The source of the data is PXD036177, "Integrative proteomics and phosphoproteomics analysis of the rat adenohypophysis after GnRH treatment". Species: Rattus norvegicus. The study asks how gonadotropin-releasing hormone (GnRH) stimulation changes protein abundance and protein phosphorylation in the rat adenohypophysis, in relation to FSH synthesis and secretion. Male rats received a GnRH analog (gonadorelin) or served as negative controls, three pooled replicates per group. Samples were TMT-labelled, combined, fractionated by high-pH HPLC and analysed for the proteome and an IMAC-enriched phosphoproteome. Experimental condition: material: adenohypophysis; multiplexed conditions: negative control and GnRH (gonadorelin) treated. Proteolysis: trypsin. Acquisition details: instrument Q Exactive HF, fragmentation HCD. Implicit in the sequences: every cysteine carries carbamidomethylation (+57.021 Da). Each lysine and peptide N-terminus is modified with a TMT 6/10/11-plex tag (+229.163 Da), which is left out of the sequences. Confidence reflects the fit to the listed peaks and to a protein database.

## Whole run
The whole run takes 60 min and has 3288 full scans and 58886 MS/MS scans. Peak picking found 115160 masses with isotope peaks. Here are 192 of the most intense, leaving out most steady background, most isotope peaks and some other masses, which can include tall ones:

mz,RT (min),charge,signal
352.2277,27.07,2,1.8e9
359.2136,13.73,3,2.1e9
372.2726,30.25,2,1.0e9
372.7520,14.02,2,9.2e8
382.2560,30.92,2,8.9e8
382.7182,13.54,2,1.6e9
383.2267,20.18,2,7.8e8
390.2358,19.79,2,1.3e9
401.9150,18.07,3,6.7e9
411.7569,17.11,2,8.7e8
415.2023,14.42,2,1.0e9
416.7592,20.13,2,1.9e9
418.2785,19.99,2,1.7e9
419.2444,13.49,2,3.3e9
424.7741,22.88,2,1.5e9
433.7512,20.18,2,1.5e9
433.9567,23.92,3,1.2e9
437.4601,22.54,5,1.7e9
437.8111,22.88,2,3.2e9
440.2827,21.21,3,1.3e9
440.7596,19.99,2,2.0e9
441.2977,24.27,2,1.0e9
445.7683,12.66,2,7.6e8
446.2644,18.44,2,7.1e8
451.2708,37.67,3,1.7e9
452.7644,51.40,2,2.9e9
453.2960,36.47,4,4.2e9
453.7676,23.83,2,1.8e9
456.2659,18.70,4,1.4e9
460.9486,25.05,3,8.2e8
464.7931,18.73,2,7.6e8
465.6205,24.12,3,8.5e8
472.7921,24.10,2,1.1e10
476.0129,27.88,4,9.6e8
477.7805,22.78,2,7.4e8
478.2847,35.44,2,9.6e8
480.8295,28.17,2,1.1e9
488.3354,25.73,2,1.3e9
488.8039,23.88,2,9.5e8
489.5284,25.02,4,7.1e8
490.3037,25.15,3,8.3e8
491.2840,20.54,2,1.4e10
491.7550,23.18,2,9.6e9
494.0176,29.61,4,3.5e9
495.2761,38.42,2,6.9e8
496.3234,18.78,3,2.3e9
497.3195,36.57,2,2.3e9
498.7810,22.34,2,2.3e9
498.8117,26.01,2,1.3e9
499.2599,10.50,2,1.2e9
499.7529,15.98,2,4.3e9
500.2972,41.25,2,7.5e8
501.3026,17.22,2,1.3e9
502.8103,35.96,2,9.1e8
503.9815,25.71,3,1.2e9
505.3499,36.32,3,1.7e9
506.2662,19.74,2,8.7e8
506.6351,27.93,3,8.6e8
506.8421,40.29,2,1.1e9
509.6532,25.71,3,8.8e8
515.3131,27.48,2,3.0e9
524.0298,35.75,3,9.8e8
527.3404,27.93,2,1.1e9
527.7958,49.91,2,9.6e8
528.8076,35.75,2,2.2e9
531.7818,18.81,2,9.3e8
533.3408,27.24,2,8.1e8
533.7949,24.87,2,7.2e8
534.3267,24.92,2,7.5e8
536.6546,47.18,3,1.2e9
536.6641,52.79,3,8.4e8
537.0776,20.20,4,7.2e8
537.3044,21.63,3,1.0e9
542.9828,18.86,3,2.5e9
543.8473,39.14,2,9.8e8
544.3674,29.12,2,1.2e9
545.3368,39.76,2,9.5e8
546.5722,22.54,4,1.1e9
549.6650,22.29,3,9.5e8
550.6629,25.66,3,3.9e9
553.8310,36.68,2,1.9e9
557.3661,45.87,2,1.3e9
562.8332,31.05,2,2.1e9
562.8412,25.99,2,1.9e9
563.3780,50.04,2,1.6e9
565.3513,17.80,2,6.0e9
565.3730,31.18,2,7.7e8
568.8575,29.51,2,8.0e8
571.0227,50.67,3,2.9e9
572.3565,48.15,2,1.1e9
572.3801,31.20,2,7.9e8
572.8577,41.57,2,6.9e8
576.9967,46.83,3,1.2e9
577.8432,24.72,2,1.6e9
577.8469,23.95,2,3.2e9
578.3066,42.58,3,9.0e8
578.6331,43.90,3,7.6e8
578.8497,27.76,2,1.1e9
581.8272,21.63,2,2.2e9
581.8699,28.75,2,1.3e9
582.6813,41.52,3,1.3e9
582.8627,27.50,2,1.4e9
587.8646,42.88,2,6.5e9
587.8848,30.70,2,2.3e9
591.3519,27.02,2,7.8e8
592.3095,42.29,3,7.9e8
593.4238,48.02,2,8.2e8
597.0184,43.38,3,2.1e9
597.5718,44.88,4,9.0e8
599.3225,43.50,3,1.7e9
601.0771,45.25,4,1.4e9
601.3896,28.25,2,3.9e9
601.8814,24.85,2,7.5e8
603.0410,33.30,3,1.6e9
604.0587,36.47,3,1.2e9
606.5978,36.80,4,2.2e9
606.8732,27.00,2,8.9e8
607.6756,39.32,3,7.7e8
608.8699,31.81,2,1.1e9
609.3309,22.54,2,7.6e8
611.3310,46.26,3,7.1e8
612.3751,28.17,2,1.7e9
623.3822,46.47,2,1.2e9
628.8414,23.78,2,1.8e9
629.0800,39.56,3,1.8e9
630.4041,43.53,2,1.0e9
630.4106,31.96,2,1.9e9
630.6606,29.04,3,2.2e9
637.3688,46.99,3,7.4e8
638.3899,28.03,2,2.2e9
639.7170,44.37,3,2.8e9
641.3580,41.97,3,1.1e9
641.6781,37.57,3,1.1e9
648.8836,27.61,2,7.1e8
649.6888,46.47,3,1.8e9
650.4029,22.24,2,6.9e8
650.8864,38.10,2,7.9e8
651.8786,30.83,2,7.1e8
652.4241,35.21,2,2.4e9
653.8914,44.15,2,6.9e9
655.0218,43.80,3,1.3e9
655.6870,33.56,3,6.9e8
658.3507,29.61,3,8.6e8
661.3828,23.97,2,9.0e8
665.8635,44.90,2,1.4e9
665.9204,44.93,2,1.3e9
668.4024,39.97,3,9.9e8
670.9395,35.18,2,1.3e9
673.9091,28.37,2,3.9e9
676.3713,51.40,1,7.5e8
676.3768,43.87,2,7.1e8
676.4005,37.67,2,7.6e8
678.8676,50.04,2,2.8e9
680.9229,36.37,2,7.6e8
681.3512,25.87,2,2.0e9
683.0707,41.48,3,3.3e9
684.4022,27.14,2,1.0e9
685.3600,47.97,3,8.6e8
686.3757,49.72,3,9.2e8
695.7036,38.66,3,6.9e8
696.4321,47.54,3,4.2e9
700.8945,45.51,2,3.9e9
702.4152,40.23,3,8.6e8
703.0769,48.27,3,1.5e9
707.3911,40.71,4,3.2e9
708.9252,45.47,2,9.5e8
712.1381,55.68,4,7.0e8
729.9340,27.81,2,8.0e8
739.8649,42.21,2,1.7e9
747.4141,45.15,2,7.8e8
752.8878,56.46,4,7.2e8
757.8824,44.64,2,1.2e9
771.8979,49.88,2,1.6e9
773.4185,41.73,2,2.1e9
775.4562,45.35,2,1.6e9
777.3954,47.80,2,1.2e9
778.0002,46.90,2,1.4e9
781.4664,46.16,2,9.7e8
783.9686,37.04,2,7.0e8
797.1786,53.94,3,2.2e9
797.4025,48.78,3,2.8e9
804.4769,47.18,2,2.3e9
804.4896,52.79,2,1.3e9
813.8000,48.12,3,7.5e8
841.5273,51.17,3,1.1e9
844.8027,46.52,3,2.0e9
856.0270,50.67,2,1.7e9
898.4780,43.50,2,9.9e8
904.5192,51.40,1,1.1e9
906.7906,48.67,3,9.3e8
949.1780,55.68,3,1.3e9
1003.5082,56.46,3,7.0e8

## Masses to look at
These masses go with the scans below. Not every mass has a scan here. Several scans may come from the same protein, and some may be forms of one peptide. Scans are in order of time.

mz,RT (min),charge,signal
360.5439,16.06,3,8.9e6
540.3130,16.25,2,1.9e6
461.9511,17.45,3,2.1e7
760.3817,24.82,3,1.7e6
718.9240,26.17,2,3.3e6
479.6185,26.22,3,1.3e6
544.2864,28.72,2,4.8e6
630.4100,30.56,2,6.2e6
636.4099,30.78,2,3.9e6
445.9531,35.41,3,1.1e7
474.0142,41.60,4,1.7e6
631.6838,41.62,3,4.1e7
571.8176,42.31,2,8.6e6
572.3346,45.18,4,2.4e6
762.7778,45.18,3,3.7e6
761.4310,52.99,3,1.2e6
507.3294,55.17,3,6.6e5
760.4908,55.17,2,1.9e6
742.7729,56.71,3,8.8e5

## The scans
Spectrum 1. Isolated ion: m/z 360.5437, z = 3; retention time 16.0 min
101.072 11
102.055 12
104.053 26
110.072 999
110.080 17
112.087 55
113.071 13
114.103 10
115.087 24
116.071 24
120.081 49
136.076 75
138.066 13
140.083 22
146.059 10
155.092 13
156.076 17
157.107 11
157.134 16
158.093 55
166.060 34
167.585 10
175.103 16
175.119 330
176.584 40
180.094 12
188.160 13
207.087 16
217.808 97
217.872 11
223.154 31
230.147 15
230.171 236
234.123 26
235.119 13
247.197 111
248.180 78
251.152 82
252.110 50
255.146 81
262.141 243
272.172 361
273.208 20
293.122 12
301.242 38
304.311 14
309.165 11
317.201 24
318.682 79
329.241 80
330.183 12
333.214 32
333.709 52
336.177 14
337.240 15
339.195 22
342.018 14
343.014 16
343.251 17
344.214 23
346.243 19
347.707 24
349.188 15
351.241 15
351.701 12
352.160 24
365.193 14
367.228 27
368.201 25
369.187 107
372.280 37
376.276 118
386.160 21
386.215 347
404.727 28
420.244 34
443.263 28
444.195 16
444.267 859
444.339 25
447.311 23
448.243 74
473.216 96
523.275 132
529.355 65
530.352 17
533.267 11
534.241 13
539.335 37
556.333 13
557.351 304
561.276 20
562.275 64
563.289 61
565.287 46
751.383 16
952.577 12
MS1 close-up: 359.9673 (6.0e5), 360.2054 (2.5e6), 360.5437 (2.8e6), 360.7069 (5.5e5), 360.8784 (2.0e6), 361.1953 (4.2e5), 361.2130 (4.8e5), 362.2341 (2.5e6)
Annotated peaks:
175.119 y1 +R
272.172 y2 +P
386.215 y3 +N
523.275 y4 +H
262.141 y4++
318.682 y5++ +L
751.383 y6 +D
329.241 b1 +V
444.267 b2 +D
557.351 b3 +L
347.707 b4++ +H
404.727 b5++ +N
157.107 y1-H2O
158.093 y1-NH3
255.146 y2-NH3
369.187 y3-NH3
539.335 b3-H2O
301.242 a1
529.355 a3
223.154 LH-CO internal
251.152 LH internal
252.110 HN internal
365.193 LHN internal
110.072 Imm-H
112.087 Imm-R-NH3
230.171 intact tag
Suggested sequence: VDLHNPR
Confidence in the match: 0.99
Competing matches: none in contention
From: Nesprin-2 (Syne2, A0A8I5ZNW6)

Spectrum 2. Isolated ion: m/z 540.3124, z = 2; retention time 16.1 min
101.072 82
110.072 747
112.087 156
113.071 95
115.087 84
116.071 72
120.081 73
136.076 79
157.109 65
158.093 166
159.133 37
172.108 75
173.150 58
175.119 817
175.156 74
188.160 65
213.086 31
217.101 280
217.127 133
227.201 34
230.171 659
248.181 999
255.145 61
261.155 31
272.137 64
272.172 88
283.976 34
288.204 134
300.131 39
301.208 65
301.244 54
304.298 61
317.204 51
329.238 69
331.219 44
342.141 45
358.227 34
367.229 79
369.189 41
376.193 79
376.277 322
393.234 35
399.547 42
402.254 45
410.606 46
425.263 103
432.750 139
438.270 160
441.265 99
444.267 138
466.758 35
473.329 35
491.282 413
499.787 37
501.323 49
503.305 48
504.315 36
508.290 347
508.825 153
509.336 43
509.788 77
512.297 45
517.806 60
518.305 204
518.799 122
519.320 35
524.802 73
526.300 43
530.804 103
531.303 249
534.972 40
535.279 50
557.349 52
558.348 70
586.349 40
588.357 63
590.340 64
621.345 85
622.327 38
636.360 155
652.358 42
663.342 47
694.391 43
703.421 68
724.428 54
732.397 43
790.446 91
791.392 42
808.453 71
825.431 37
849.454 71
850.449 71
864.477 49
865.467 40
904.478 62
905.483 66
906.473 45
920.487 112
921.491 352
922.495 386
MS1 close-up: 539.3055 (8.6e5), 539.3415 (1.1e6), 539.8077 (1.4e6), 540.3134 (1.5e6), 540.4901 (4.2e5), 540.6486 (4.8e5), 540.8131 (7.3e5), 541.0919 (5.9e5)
The same neutral mass as scan 1, at another charge and at about the same time. Shared peaks include scan 1's b1, b2, b3, y1 and y2.
Annotated peaks:
175.119 y1 +R
272.172 y2 +P
636.360 y5 +LHN
376.193 y6++ +D
329.238 b1 +V
444.267 b2 +D
557.349 b3 +L
808.453 b5 +HN
157.109 y1-H2O
158.093 y1-NH3
255.145 y2-NH3
369.189 y3-NH3
790.446 b5-H2O
301.244 a1
531.303 p-H2O++
110.072 Imm-H
112.087 Imm-R-NH3
230.171 intact tag
Suggested sequence: VDLHNPR
Confidence in the match: 0.85
Competing matches: other - 0.15
From: Nesprin-2 (Syne2, A0A8I5ZNW6)

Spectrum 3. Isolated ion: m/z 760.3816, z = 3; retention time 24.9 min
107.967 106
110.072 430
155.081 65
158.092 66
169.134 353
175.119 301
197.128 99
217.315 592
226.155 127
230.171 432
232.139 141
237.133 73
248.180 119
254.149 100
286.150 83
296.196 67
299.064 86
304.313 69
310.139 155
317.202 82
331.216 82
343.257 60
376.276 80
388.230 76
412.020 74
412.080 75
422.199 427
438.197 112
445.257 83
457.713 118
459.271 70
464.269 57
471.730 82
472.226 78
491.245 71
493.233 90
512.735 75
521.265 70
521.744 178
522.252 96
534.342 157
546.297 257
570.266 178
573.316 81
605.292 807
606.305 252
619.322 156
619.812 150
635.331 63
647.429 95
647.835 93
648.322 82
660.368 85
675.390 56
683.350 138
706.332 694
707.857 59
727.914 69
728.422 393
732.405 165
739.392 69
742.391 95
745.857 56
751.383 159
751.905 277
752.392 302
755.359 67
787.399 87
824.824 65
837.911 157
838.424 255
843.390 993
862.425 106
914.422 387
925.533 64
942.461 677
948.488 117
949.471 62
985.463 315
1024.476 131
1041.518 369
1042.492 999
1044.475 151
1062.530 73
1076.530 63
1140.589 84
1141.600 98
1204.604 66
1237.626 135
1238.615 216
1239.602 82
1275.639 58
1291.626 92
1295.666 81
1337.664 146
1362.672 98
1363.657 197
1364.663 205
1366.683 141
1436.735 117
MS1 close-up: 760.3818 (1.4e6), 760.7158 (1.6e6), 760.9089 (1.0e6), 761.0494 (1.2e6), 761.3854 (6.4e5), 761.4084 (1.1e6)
Annotated peaks:
175.119 y1 +R
232.139 y2 +G
388.230 y4 +GV
459.271 y5 +A
546.297 y6 +S
706.332 y7 +C
843.390 y8 +H
422.199 y8++
942.461 y9 +V
471.730 y9++
1041.518 y10 +V
521.265 y10++
1140.589 y11 +V
1237.626 y12 +P
619.322 y12++
647.835 y13++ +G
683.350 y14++ +A
837.911 y17++ +PPD
331.216 b1 +T
491.245 b2 +C
605.292 b3 +N
914.422 b6 +PPD
985.463 b7 +A
1042.492 b8 +G
1238.615 b10 +PV
1337.664 b11 +V
1436.735 b12 +V
787.399 b13++ +H
158.092 y1-NH3
1024.476 b8-H2O
1044.475 b19-NH3++
155.081 GP internal
169.134 PV-CO internal
197.128 PV internal
237.133 VH internal
254.149 GPV internal
296.196 PVV internal
310.139 PPD internal
438.197 PPDAG internal
110.072 Imm-H
230.171 intact tag
1141.600 y11 isotope
Suggested sequence: TCNPPDAGPVVVHCSAGVGR
Confidence in the match: 0.99
Competing matches: none in contention
From: Receptor-type tyrosine-protein phosphatase S (Ptprs, Q64605)

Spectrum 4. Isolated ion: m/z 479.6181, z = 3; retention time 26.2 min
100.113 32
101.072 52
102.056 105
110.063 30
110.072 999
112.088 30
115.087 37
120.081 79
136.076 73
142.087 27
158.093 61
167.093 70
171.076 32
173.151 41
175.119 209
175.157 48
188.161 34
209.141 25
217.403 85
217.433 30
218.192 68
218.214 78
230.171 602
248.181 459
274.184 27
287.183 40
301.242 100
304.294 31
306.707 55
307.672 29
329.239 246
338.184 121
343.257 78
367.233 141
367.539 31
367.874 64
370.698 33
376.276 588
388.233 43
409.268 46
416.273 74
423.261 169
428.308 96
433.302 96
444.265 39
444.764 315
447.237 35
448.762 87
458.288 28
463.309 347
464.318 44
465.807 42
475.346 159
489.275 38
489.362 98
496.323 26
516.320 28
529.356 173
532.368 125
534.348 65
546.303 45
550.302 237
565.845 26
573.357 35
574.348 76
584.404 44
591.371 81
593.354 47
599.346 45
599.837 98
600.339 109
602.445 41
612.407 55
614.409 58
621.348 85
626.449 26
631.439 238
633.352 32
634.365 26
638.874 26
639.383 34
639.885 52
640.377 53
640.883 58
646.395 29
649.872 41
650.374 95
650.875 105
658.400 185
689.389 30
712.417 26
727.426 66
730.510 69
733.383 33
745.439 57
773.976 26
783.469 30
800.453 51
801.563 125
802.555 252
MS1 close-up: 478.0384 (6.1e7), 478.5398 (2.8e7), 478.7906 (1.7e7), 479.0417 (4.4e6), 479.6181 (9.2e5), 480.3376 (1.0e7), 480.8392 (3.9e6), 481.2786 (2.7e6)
Annotated peaks:
376.276 y1 +K
463.309 y2 +S
591.371 y3 +Q
329.239 b1 +V
416.273 b2 +S
529.356 b3 +L
658.400 b4 +E
745.439 b5 +S
573.357 y3-H2O
574.348 y3-NH3
287.183 y3-H2O++
727.426 b5-H2O
301.242 a1
101.072 Imm-Q
102.056 Imm-E
230.171 intact tag
Suggested sequence: VSLESTQSK
Confidence in the match: 0.99
Competing matches: none in contention
From: Nesprin-2 (Syne2, A0A8I5ZNW6)

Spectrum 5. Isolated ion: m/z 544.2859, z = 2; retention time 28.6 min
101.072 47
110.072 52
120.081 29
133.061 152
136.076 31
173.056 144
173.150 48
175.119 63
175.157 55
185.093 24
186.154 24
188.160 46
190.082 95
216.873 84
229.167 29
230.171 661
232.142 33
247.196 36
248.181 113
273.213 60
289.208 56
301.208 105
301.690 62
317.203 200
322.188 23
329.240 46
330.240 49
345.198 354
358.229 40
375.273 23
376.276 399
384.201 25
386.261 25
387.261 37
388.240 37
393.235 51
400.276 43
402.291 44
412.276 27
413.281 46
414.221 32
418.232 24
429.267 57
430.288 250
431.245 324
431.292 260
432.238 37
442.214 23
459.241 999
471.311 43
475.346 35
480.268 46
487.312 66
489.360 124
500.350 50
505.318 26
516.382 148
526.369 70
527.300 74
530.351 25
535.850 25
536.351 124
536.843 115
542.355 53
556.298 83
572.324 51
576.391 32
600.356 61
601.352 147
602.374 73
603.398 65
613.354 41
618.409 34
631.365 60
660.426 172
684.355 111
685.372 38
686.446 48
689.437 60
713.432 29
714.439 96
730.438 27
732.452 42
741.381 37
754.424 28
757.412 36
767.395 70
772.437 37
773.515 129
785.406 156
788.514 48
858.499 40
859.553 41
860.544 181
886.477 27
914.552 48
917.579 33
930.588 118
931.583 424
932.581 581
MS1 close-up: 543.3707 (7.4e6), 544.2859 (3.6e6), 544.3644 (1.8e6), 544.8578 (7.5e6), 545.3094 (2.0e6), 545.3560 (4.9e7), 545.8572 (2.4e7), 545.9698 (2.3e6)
Annotated peaks:
133.061 y1 +N
190.082 y2 +G
393.235 b1 +Y
556.298 b2 +Y
684.355 b3 +Q
785.406 b4 +T
173.056 y2-NH3
767.395 b4-H2O
757.412 a4
101.072 Imm-Q
136.076 Imm-Y
230.171 intact tag
Suggested sequence: YYQTIGN
Confidence in the match: 0.65
Competing matches: other - 0.35
From: 26S proteasome non-ATPase regulatory subunit 13 (Psmd13, B0BN93), if the peptide is right

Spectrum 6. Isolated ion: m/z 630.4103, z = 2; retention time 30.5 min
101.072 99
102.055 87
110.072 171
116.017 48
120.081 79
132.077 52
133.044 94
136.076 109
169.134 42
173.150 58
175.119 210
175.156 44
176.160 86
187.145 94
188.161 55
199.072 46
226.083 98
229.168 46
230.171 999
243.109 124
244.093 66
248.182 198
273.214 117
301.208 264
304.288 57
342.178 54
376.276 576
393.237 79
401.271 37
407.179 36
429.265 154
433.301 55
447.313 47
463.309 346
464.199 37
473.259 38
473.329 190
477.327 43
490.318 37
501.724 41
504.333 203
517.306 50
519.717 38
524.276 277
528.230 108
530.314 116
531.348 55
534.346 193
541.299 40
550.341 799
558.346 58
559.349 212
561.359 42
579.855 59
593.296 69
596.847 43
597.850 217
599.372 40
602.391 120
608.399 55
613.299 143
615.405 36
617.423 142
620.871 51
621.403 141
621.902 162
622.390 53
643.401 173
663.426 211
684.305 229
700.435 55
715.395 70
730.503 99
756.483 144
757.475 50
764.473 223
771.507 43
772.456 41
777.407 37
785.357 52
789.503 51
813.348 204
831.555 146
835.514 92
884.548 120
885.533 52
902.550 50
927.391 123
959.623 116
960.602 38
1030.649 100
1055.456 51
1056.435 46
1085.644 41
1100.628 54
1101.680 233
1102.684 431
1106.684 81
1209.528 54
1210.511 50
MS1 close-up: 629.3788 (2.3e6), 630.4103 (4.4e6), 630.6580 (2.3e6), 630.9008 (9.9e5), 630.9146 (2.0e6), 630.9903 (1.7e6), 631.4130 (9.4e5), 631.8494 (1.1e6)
Annotated peaks:
376.276 y1 +K
504.333 y2 +Q
617.423 y3 +I
730.503 y4 +L
831.555 y5 +T
959.623 y6 +Q
301.208 b1 +A
429.265 b2 +Q
530.314 b3 +T
643.401 b4 +L
756.483 b5 +I
884.548 b6 +Q
273.214 a1
401.271 a2
615.405 a4
621.403 p-H2O++
621.902 p-NH3++
101.072 Imm-Q
230.171 intact tag
Suggested sequence: AQTLIQK
Confidence in the match: 0.99
Competing matches: none in contention
From: Nesprin-2 (Syne2, A0A8I5ZNW6)
Likely co-fragmented peptide: YMCENQATISSK (3+), giving y2 463.309, b2 524.276, y3 550.341, y4 663.426, b3 684.305, y5 764.473, b4 813.348, y6 835.514, b5 927.391, b6 1055.456

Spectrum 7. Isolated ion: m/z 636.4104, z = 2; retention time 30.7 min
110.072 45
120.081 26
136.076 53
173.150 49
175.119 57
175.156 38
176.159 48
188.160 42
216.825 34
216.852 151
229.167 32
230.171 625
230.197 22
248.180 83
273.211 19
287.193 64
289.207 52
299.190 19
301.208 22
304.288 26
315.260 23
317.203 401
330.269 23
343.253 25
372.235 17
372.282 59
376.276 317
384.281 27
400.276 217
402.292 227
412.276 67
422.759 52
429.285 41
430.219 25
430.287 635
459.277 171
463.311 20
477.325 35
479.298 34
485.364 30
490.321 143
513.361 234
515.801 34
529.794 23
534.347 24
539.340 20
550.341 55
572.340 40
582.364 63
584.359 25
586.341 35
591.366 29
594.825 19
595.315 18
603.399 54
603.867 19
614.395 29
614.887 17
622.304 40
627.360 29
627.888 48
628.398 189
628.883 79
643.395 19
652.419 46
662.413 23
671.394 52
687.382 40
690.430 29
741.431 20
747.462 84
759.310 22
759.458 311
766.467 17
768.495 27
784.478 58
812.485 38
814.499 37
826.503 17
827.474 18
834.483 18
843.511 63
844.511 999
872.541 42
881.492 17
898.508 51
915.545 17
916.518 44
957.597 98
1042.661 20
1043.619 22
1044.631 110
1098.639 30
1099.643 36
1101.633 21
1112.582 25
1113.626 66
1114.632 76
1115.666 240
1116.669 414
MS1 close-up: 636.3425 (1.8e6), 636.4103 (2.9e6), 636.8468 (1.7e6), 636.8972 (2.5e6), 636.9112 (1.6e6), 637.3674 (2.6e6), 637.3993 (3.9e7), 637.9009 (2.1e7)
Annotated peaks:
376.276 y1 +K
477.325 y2 +T
591.366 y3 +N
759.458 y5 +PA
872.541 y6 +I
287.193 b1 +G
400.276 b2 +I
513.361 b3 +I
372.282 a2
485.364 a3
230.171 intact tag
Suggested sequence: GIIPANTK
Confidence in the match: 0.99
Competing matches: none in contention
From: BBSome complex member BBS2 (Bbs2, Q99MH9)

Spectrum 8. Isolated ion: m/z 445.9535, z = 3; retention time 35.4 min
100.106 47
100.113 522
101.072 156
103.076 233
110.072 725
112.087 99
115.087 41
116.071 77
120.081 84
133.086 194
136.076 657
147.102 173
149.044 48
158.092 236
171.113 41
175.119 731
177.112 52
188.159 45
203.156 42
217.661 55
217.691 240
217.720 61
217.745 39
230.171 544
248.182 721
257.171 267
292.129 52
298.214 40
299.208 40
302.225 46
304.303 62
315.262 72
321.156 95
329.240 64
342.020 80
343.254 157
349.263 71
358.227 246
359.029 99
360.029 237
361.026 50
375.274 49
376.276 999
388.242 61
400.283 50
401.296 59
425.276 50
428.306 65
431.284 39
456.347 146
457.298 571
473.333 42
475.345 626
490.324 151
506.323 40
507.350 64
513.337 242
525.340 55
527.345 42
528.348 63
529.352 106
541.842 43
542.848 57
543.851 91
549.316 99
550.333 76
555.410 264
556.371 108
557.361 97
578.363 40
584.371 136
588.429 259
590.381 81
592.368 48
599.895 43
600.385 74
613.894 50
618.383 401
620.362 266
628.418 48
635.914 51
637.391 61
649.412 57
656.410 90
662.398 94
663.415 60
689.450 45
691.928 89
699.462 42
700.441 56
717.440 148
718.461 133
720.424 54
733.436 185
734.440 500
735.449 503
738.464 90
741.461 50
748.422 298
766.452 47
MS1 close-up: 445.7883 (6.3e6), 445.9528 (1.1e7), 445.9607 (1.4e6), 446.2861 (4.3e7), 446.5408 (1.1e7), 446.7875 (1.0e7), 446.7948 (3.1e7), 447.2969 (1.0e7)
Annotated peaks:
376.276 y1 +K
475.345 y2 +V
588.429 y3 +I
358.227 b1 +Q
457.298 b2 +V
620.362 b3 +Y
748.422 b4 +Q
699.462 y4-NH3
592.368 a3
720.424 a4
101.072 Imm-Q
136.076 Imm-Y
230.171 intact tag
Suggested sequence: QVYQIVK
Confidence in the match: 0.80
Competing matches: other - 0.20
From: N-acetylneuraminate-9-phosphate synthase (Nans, A0A8I6GKW3), if the peptide is right

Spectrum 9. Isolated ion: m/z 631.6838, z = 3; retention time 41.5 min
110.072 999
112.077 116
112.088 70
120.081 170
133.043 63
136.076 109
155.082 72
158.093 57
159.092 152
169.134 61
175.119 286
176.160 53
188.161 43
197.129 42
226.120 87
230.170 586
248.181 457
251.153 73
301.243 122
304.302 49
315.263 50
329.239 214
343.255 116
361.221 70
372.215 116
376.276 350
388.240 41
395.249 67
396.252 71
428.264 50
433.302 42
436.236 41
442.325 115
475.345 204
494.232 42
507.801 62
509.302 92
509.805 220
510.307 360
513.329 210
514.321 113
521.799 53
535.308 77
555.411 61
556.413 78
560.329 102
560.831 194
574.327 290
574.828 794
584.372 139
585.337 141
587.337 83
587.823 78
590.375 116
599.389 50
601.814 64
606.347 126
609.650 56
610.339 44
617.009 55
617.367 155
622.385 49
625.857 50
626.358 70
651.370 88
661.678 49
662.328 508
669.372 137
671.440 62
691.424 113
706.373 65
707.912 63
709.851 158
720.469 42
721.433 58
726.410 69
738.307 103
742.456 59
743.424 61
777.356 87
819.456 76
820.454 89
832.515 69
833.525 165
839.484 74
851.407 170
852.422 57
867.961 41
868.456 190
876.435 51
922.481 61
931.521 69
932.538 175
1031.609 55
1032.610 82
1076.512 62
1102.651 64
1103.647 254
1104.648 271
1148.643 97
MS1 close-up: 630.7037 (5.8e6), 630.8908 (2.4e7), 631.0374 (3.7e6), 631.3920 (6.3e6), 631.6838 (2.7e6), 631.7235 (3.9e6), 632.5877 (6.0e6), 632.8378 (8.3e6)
Annotated peaks:
376.276 y1 +K
475.345 y2 +V
590.375 y3 +D
691.424 y4 +T
251.153 b2++ +DR
743.424 b4 +LE
372.215 b4++
521.799 b6++ +LW
601.814 b7++ +C
709.851 b9++ +TD
839.484 b5-NH3
112.088 Imm-R-NH3
133.043 Imm-C(cam)
159.092 Imm-W
230.170 intact tag
Suggested sequence: DRLELWCTDVK
Confidence in the match: 0.90
Competing matches: none in contention
From: 26S proteasome non-ATPase regulatory subunit 13 (Psmd13, B0BN93)

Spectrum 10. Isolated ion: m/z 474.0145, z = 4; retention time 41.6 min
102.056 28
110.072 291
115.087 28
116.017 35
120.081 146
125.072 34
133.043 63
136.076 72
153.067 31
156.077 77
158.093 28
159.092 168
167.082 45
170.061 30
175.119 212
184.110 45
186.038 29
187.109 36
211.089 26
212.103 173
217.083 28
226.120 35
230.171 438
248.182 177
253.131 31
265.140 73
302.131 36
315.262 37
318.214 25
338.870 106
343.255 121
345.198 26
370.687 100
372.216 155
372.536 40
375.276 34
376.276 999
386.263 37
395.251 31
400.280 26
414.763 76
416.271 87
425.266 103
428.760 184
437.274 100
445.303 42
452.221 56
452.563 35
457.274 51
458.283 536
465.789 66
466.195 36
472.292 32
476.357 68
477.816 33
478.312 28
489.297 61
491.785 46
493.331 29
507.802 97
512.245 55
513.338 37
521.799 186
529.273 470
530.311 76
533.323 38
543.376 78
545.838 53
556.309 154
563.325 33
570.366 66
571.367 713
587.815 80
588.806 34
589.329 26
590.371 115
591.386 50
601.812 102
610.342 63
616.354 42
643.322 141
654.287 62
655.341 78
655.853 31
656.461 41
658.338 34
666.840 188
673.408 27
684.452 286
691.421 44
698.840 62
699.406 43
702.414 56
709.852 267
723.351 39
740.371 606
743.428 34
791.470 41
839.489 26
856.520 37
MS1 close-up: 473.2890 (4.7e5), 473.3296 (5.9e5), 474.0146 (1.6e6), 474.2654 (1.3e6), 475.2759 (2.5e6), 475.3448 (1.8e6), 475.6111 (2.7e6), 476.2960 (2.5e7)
The same neutral mass as scan 9, at another charge and at about the same time. Recurring here: scan 9's b4, b4++, b6++, b7++, b9++, y1, y3 and y4.
Annotated peaks:
376.276 y1 +K
590.371 y3 +DV
691.421 y4 +T
345.198 b1 +D
743.428 b4 +RLE
372.216 b4++
856.520 b5 +L
428.760 b5++
521.799 b6++ +W
601.812 b7++ +C
709.852 b9++ +TD
673.408 y4-H2O
839.489 b5-NH3
102.056 Imm-E
133.043 Imm-C(cam)
159.092 Imm-W
230.171 intact tag
Suggested sequence: DRLELWCTDVK
Confidence in the match: 0.98
Competing matches: none in contention
From: 26S proteasome non-ATPase regulatory subunit 13 (Psmd13, B0BN93)

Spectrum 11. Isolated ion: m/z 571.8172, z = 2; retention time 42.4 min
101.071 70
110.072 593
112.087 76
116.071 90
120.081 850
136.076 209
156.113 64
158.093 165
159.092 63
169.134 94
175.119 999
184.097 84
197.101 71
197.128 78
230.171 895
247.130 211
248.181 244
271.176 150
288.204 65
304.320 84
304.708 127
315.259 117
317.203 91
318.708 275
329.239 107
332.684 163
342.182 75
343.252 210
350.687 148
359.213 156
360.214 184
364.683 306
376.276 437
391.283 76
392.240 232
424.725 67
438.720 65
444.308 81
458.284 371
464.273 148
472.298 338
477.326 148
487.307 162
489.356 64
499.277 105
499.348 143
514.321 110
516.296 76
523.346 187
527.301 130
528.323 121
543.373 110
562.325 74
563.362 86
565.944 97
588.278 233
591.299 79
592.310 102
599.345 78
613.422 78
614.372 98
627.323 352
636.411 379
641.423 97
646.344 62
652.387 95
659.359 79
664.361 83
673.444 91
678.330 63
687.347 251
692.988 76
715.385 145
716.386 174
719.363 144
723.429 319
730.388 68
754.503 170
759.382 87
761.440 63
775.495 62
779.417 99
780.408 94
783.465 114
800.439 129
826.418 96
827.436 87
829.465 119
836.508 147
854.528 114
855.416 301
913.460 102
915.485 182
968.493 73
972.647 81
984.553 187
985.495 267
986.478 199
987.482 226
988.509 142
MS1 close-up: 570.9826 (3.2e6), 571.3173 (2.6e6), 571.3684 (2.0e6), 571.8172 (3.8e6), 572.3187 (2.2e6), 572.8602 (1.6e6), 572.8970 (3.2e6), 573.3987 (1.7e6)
Annotated peaks:
175.119 y1 +R
288.204 y2 +L
516.296 y4 +PM
826.418 y6 +FY
317.203 b1 +S
464.273 b2 +F
627.323 b3 +Y
855.416 b5 +PM
968.493 b6 +L
158.093 y1-NH3
271.176 y2-NH3
499.277 y4-NH3
599.345 a3
827.436 a5
342.182 PML internal
112.087 Imm-R-NH3
120.081 Imm-F
136.076 Imm-Y
230.171 intact tag
Suggested sequence: SFYPMLR
Confidence in the match: 0.95
Competing matches: none in contention
From: Nesprin-2 (Syne2, A0A8I5ZNW6)

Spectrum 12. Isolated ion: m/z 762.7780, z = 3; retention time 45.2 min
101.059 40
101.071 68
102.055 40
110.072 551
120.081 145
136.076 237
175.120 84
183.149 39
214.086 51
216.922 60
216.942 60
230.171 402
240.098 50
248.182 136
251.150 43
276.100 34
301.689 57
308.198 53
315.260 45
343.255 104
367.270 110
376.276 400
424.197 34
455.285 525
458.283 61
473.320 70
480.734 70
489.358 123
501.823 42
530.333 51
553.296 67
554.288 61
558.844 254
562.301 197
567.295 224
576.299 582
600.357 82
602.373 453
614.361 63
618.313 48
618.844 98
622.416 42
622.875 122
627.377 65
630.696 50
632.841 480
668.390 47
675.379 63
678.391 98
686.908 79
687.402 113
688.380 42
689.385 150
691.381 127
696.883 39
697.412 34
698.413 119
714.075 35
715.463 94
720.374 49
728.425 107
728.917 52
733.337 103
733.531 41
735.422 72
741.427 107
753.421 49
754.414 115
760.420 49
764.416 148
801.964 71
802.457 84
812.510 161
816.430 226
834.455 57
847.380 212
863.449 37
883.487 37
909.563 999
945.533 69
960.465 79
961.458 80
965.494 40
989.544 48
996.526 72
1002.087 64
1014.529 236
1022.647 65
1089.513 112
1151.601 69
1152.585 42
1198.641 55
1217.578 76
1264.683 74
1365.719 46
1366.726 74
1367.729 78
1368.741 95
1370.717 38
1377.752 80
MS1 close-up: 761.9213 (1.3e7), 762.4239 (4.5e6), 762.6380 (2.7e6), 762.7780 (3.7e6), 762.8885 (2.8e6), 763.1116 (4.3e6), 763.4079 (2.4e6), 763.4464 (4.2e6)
Annotated peaks:
376.276 y1 +K
602.373 y3 +PE
301.689 y3++
715.463 y4 +L
812.510 y5 +P
909.563 y6 +P
455.285 y6++
1022.647 y7 +I
343.255 b1 +L
688.380 b4 +EES
816.430 b5 +Q
1014.529 b7 +PT
1151.601 b8 +H
576.299 b8++
1264.683 b9 +L
632.841 b9++
1377.752 b10 +I
689.385 b10++
996.526 b7-H2O
567.295 b8-H2O++
315.260 a1
251.150 HL internal
308.198 IPP internal
101.071 Imm-Q
102.055 Imm-E
110.072 Imm-H
230.171 intact tag
Suggested sequence: LEESQPTHLIPPLPEK
Confidence in the match: 0.99
Competing matches: none in contention
From: Sorting nexin-30 (Snx30, A0A0G2JUF2)

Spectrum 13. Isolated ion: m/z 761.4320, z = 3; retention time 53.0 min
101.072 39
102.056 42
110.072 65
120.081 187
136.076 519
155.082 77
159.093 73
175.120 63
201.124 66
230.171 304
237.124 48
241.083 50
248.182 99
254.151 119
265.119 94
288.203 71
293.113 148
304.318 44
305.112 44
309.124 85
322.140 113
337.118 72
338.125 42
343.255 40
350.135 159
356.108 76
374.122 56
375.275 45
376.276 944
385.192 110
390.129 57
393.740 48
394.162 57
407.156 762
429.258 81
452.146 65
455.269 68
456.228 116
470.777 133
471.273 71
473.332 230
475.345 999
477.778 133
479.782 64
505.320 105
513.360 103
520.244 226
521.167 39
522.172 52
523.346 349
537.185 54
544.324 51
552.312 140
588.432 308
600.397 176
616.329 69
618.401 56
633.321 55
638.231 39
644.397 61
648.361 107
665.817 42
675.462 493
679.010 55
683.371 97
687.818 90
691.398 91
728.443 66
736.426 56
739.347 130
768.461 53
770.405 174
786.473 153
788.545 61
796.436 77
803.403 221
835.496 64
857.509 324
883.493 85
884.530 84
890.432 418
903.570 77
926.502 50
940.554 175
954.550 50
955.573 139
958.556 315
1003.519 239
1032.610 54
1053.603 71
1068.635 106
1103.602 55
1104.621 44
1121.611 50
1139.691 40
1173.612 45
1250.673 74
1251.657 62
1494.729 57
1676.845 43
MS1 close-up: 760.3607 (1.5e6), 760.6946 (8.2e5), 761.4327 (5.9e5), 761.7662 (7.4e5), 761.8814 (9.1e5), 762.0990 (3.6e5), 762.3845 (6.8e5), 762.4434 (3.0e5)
Annotated peaks:
376.276 y1 +K
475.345 y2 +V
588.432 y3 +I
675.462 y4 +S
788.545 y5 +L
903.570 y6 +D
1032.610 y7 +E
513.360 b3 +VLA
600.397 b4 +S
786.473 b5 +W
857.509 b6 +A
958.556 b7 +T
1121.611 b8 +Y
1250.673 b9 +E
1494.729 b11 +ED
768.461 b5-H2O
940.554 b7-H2O
1103.602 b8-H2O
1676.845 b13-H2O
356.108 EED-H2O internal
374.122 EED internal
394.162 TYE internal
537.185 YEED internal
102.056 Imm-E
136.076 Imm-Y
159.093 Imm-W
230.171 intact tag
Suggested sequence: VLASWATYEEDLSIVK
Confidence in the match: 0.99
Competing matches: none in contention
From: Nesprin-2 (Syne2, A0A8I5ZNW6)

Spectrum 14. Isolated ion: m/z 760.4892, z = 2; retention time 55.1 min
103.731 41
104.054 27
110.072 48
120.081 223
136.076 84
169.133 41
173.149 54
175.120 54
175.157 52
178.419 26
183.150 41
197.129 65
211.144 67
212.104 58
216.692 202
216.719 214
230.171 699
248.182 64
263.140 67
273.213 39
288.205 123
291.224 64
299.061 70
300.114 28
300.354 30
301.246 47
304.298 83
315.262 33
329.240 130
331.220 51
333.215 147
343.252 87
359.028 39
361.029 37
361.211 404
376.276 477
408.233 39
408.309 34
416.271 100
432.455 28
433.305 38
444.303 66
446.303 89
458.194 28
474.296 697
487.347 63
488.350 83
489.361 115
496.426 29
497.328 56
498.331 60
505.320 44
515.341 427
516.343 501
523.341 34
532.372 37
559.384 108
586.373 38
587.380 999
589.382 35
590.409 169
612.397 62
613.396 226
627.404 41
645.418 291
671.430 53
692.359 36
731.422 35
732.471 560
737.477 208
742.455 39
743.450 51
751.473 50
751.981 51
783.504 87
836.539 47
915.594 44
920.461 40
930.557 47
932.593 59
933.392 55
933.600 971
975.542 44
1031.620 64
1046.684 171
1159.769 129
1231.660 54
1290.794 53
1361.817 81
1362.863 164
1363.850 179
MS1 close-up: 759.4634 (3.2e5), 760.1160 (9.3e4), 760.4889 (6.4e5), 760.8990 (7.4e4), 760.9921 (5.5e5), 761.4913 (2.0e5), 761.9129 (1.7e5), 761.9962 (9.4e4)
Annotated peaks:
376.276 y1 +K
489.361 y2 +L
590.409 y3 +T
737.477 y4 +F
836.539 y5 +V
933.600 y6 +P
1046.684 y7 +L
1159.769 y8 +L
361.211 b1 +M
474.296 b2 +L
587.380 b3 +L
783.504 b5 +PV
1031.620 b7 +FT
915.594 y6-H2O
333.215 a1
446.303 a2
559.384 a3
751.981 p-NH3++
169.133 PV-CO internal
183.150 LP-CO internal
197.129 PV internal
211.144 LP internal
104.054 Imm-M
120.081 Imm-F
230.171 intact tag
Suggested sequence: MLLPVFTLK
Confidence in the match: 0.99
Competing matches: none in contention
From: BBSome complex member BBS2 (Bbs2, Q99MH9)

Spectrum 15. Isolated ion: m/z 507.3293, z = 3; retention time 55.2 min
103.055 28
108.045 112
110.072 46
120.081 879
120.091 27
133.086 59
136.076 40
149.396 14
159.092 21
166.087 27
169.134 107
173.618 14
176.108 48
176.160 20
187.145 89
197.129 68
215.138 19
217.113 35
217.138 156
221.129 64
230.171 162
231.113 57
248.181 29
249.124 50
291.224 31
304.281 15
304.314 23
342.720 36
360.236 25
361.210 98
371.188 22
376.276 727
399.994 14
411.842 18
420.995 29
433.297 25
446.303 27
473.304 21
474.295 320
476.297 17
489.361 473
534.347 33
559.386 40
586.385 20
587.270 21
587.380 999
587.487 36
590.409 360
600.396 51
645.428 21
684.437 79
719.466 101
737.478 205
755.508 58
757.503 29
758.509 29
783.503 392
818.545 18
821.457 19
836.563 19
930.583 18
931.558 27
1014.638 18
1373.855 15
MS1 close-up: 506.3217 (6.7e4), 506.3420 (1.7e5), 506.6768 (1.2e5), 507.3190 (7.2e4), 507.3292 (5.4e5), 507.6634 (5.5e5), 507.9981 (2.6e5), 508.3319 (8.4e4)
Same neutral mass as scan 14, in a different charge state and at about the same time. Recurring here: that scan's b1, b2, b3, b5, y1, y2, y3 and y4.
Annotated peaks:
376.276 y1 +K
489.361 y2 +L
590.409 y3 +T
737.478 y4 +F
361.210 b1 +M
474.295 b2 +L
587.380 b3 +L
684.437 b4 +P
783.503 b5 +V
719.466 y4-H2O
360.236 y4-H2O++
446.303 a2
559.386 a3
755.508 a5
169.134 PV-CO internal
187.145 TL-CO internal
197.129 PV internal
215.138 TL internal
221.129 FT-CO internal
231.113 FT-H2O internal
249.124 FT internal
120.081 Imm-F
230.171 intact tag
Suggested sequence: MLLPVFTLK
Confidence in the match: 0.99
Competing matches: none in contention
From: BBSome complex member BBS2 (Bbs2, Q99MH9)

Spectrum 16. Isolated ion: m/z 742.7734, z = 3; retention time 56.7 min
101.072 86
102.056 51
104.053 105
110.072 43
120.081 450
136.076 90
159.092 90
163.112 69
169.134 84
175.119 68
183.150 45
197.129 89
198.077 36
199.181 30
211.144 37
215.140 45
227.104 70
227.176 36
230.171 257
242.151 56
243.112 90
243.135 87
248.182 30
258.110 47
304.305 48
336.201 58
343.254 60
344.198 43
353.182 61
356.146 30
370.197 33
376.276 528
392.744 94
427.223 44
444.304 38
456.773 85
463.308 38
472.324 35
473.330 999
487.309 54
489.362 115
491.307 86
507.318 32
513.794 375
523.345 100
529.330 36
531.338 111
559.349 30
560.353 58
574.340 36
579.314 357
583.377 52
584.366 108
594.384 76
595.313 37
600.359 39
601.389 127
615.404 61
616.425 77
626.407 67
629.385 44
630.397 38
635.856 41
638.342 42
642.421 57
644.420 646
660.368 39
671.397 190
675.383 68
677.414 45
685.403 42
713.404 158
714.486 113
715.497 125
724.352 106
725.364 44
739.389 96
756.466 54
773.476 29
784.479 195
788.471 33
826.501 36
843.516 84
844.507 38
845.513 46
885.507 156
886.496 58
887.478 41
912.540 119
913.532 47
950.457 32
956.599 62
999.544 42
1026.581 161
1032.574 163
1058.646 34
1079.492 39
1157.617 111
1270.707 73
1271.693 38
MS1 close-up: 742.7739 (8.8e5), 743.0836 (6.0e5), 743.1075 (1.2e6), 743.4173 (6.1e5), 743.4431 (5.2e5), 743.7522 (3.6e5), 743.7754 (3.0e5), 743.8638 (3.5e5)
Annotated peaks:
376.276 y1 +K
473.330 y2 +P
601.389 y3 +Q
843.516 y5 +EL
956.599 y6 +L
343.254 b1 +L
600.359 b3 +QE
671.397 b4 +A
784.479 b5 +L
912.540 b6 +Q
1026.581 b7 +N
1157.617 b8 +M
1270.707 b9 +L
583.377 y3-H2O
584.366 y3-NH3
713.404 y10-NH3++
101.072 Imm-Q
102.056 Imm-E
104.053 Imm-M
230.171 intact tag
Suggested sequence: LQEALQNMLLELQPK
Confidence in the match: 0.99
Competing matches: none in contention
From: Nesprin-2 (Syne2, A0A8I5ZNW6)

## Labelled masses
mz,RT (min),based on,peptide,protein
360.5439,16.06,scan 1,VDLHNPR,Syne2
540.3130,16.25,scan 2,VDLHNPR,Syne2
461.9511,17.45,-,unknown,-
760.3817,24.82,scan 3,TCNPPDAGPVVVHCSAGVGR,Ptprs
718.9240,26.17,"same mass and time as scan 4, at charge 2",VSLESTQSK,Syne2
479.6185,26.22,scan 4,VSLESTQSK,Syne2
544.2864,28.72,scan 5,YYQTIGN (uncertain),"Psmd13, if the peptide is right"
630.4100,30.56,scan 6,AQTLIQK,Syne2
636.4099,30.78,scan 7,GIIPANTK,Bbs2
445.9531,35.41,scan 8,QVYQIVK (uncertain),"Nans, if the peptide is right"
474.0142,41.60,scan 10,DRLELWCTDVK,Psmd13
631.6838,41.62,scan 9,DRLELWCTDVK,Psmd13
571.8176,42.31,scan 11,SFYPMLR,Syne2
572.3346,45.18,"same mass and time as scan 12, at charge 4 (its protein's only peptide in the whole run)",LEESQPTHLIPPLPEK,Snx30 (rests on one peptide)
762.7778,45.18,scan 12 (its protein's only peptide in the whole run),LEESQPTHLIPPLPEK,Snx30 (rests on one peptide)
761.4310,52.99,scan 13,VLASWATYEEDLSIVK,Syne2
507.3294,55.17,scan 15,MLLPVFTLK,Bbs2
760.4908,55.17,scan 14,MLLPVFTLK,Bbs2
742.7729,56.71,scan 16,LQEALQNMLLELQPK,Syne2

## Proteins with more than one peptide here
- Scans 1, 2, 4, 6, 11, 13 and 16: 6 peptides of Nesprin-2 (Syne2, A0A8I5ZNW6). These scans cover residues 586-601, 3088-3094, 3137-3151, 3288-3294, 4610-4618 and 6886-6892 of its 6900 residues.
- Scans 7, 14 and 15: 2 peptides of BBSome complex member BBS2 (Bbs2, Q99MH9). These scans cover residues 1-9 and 375-382 of its 721 residues.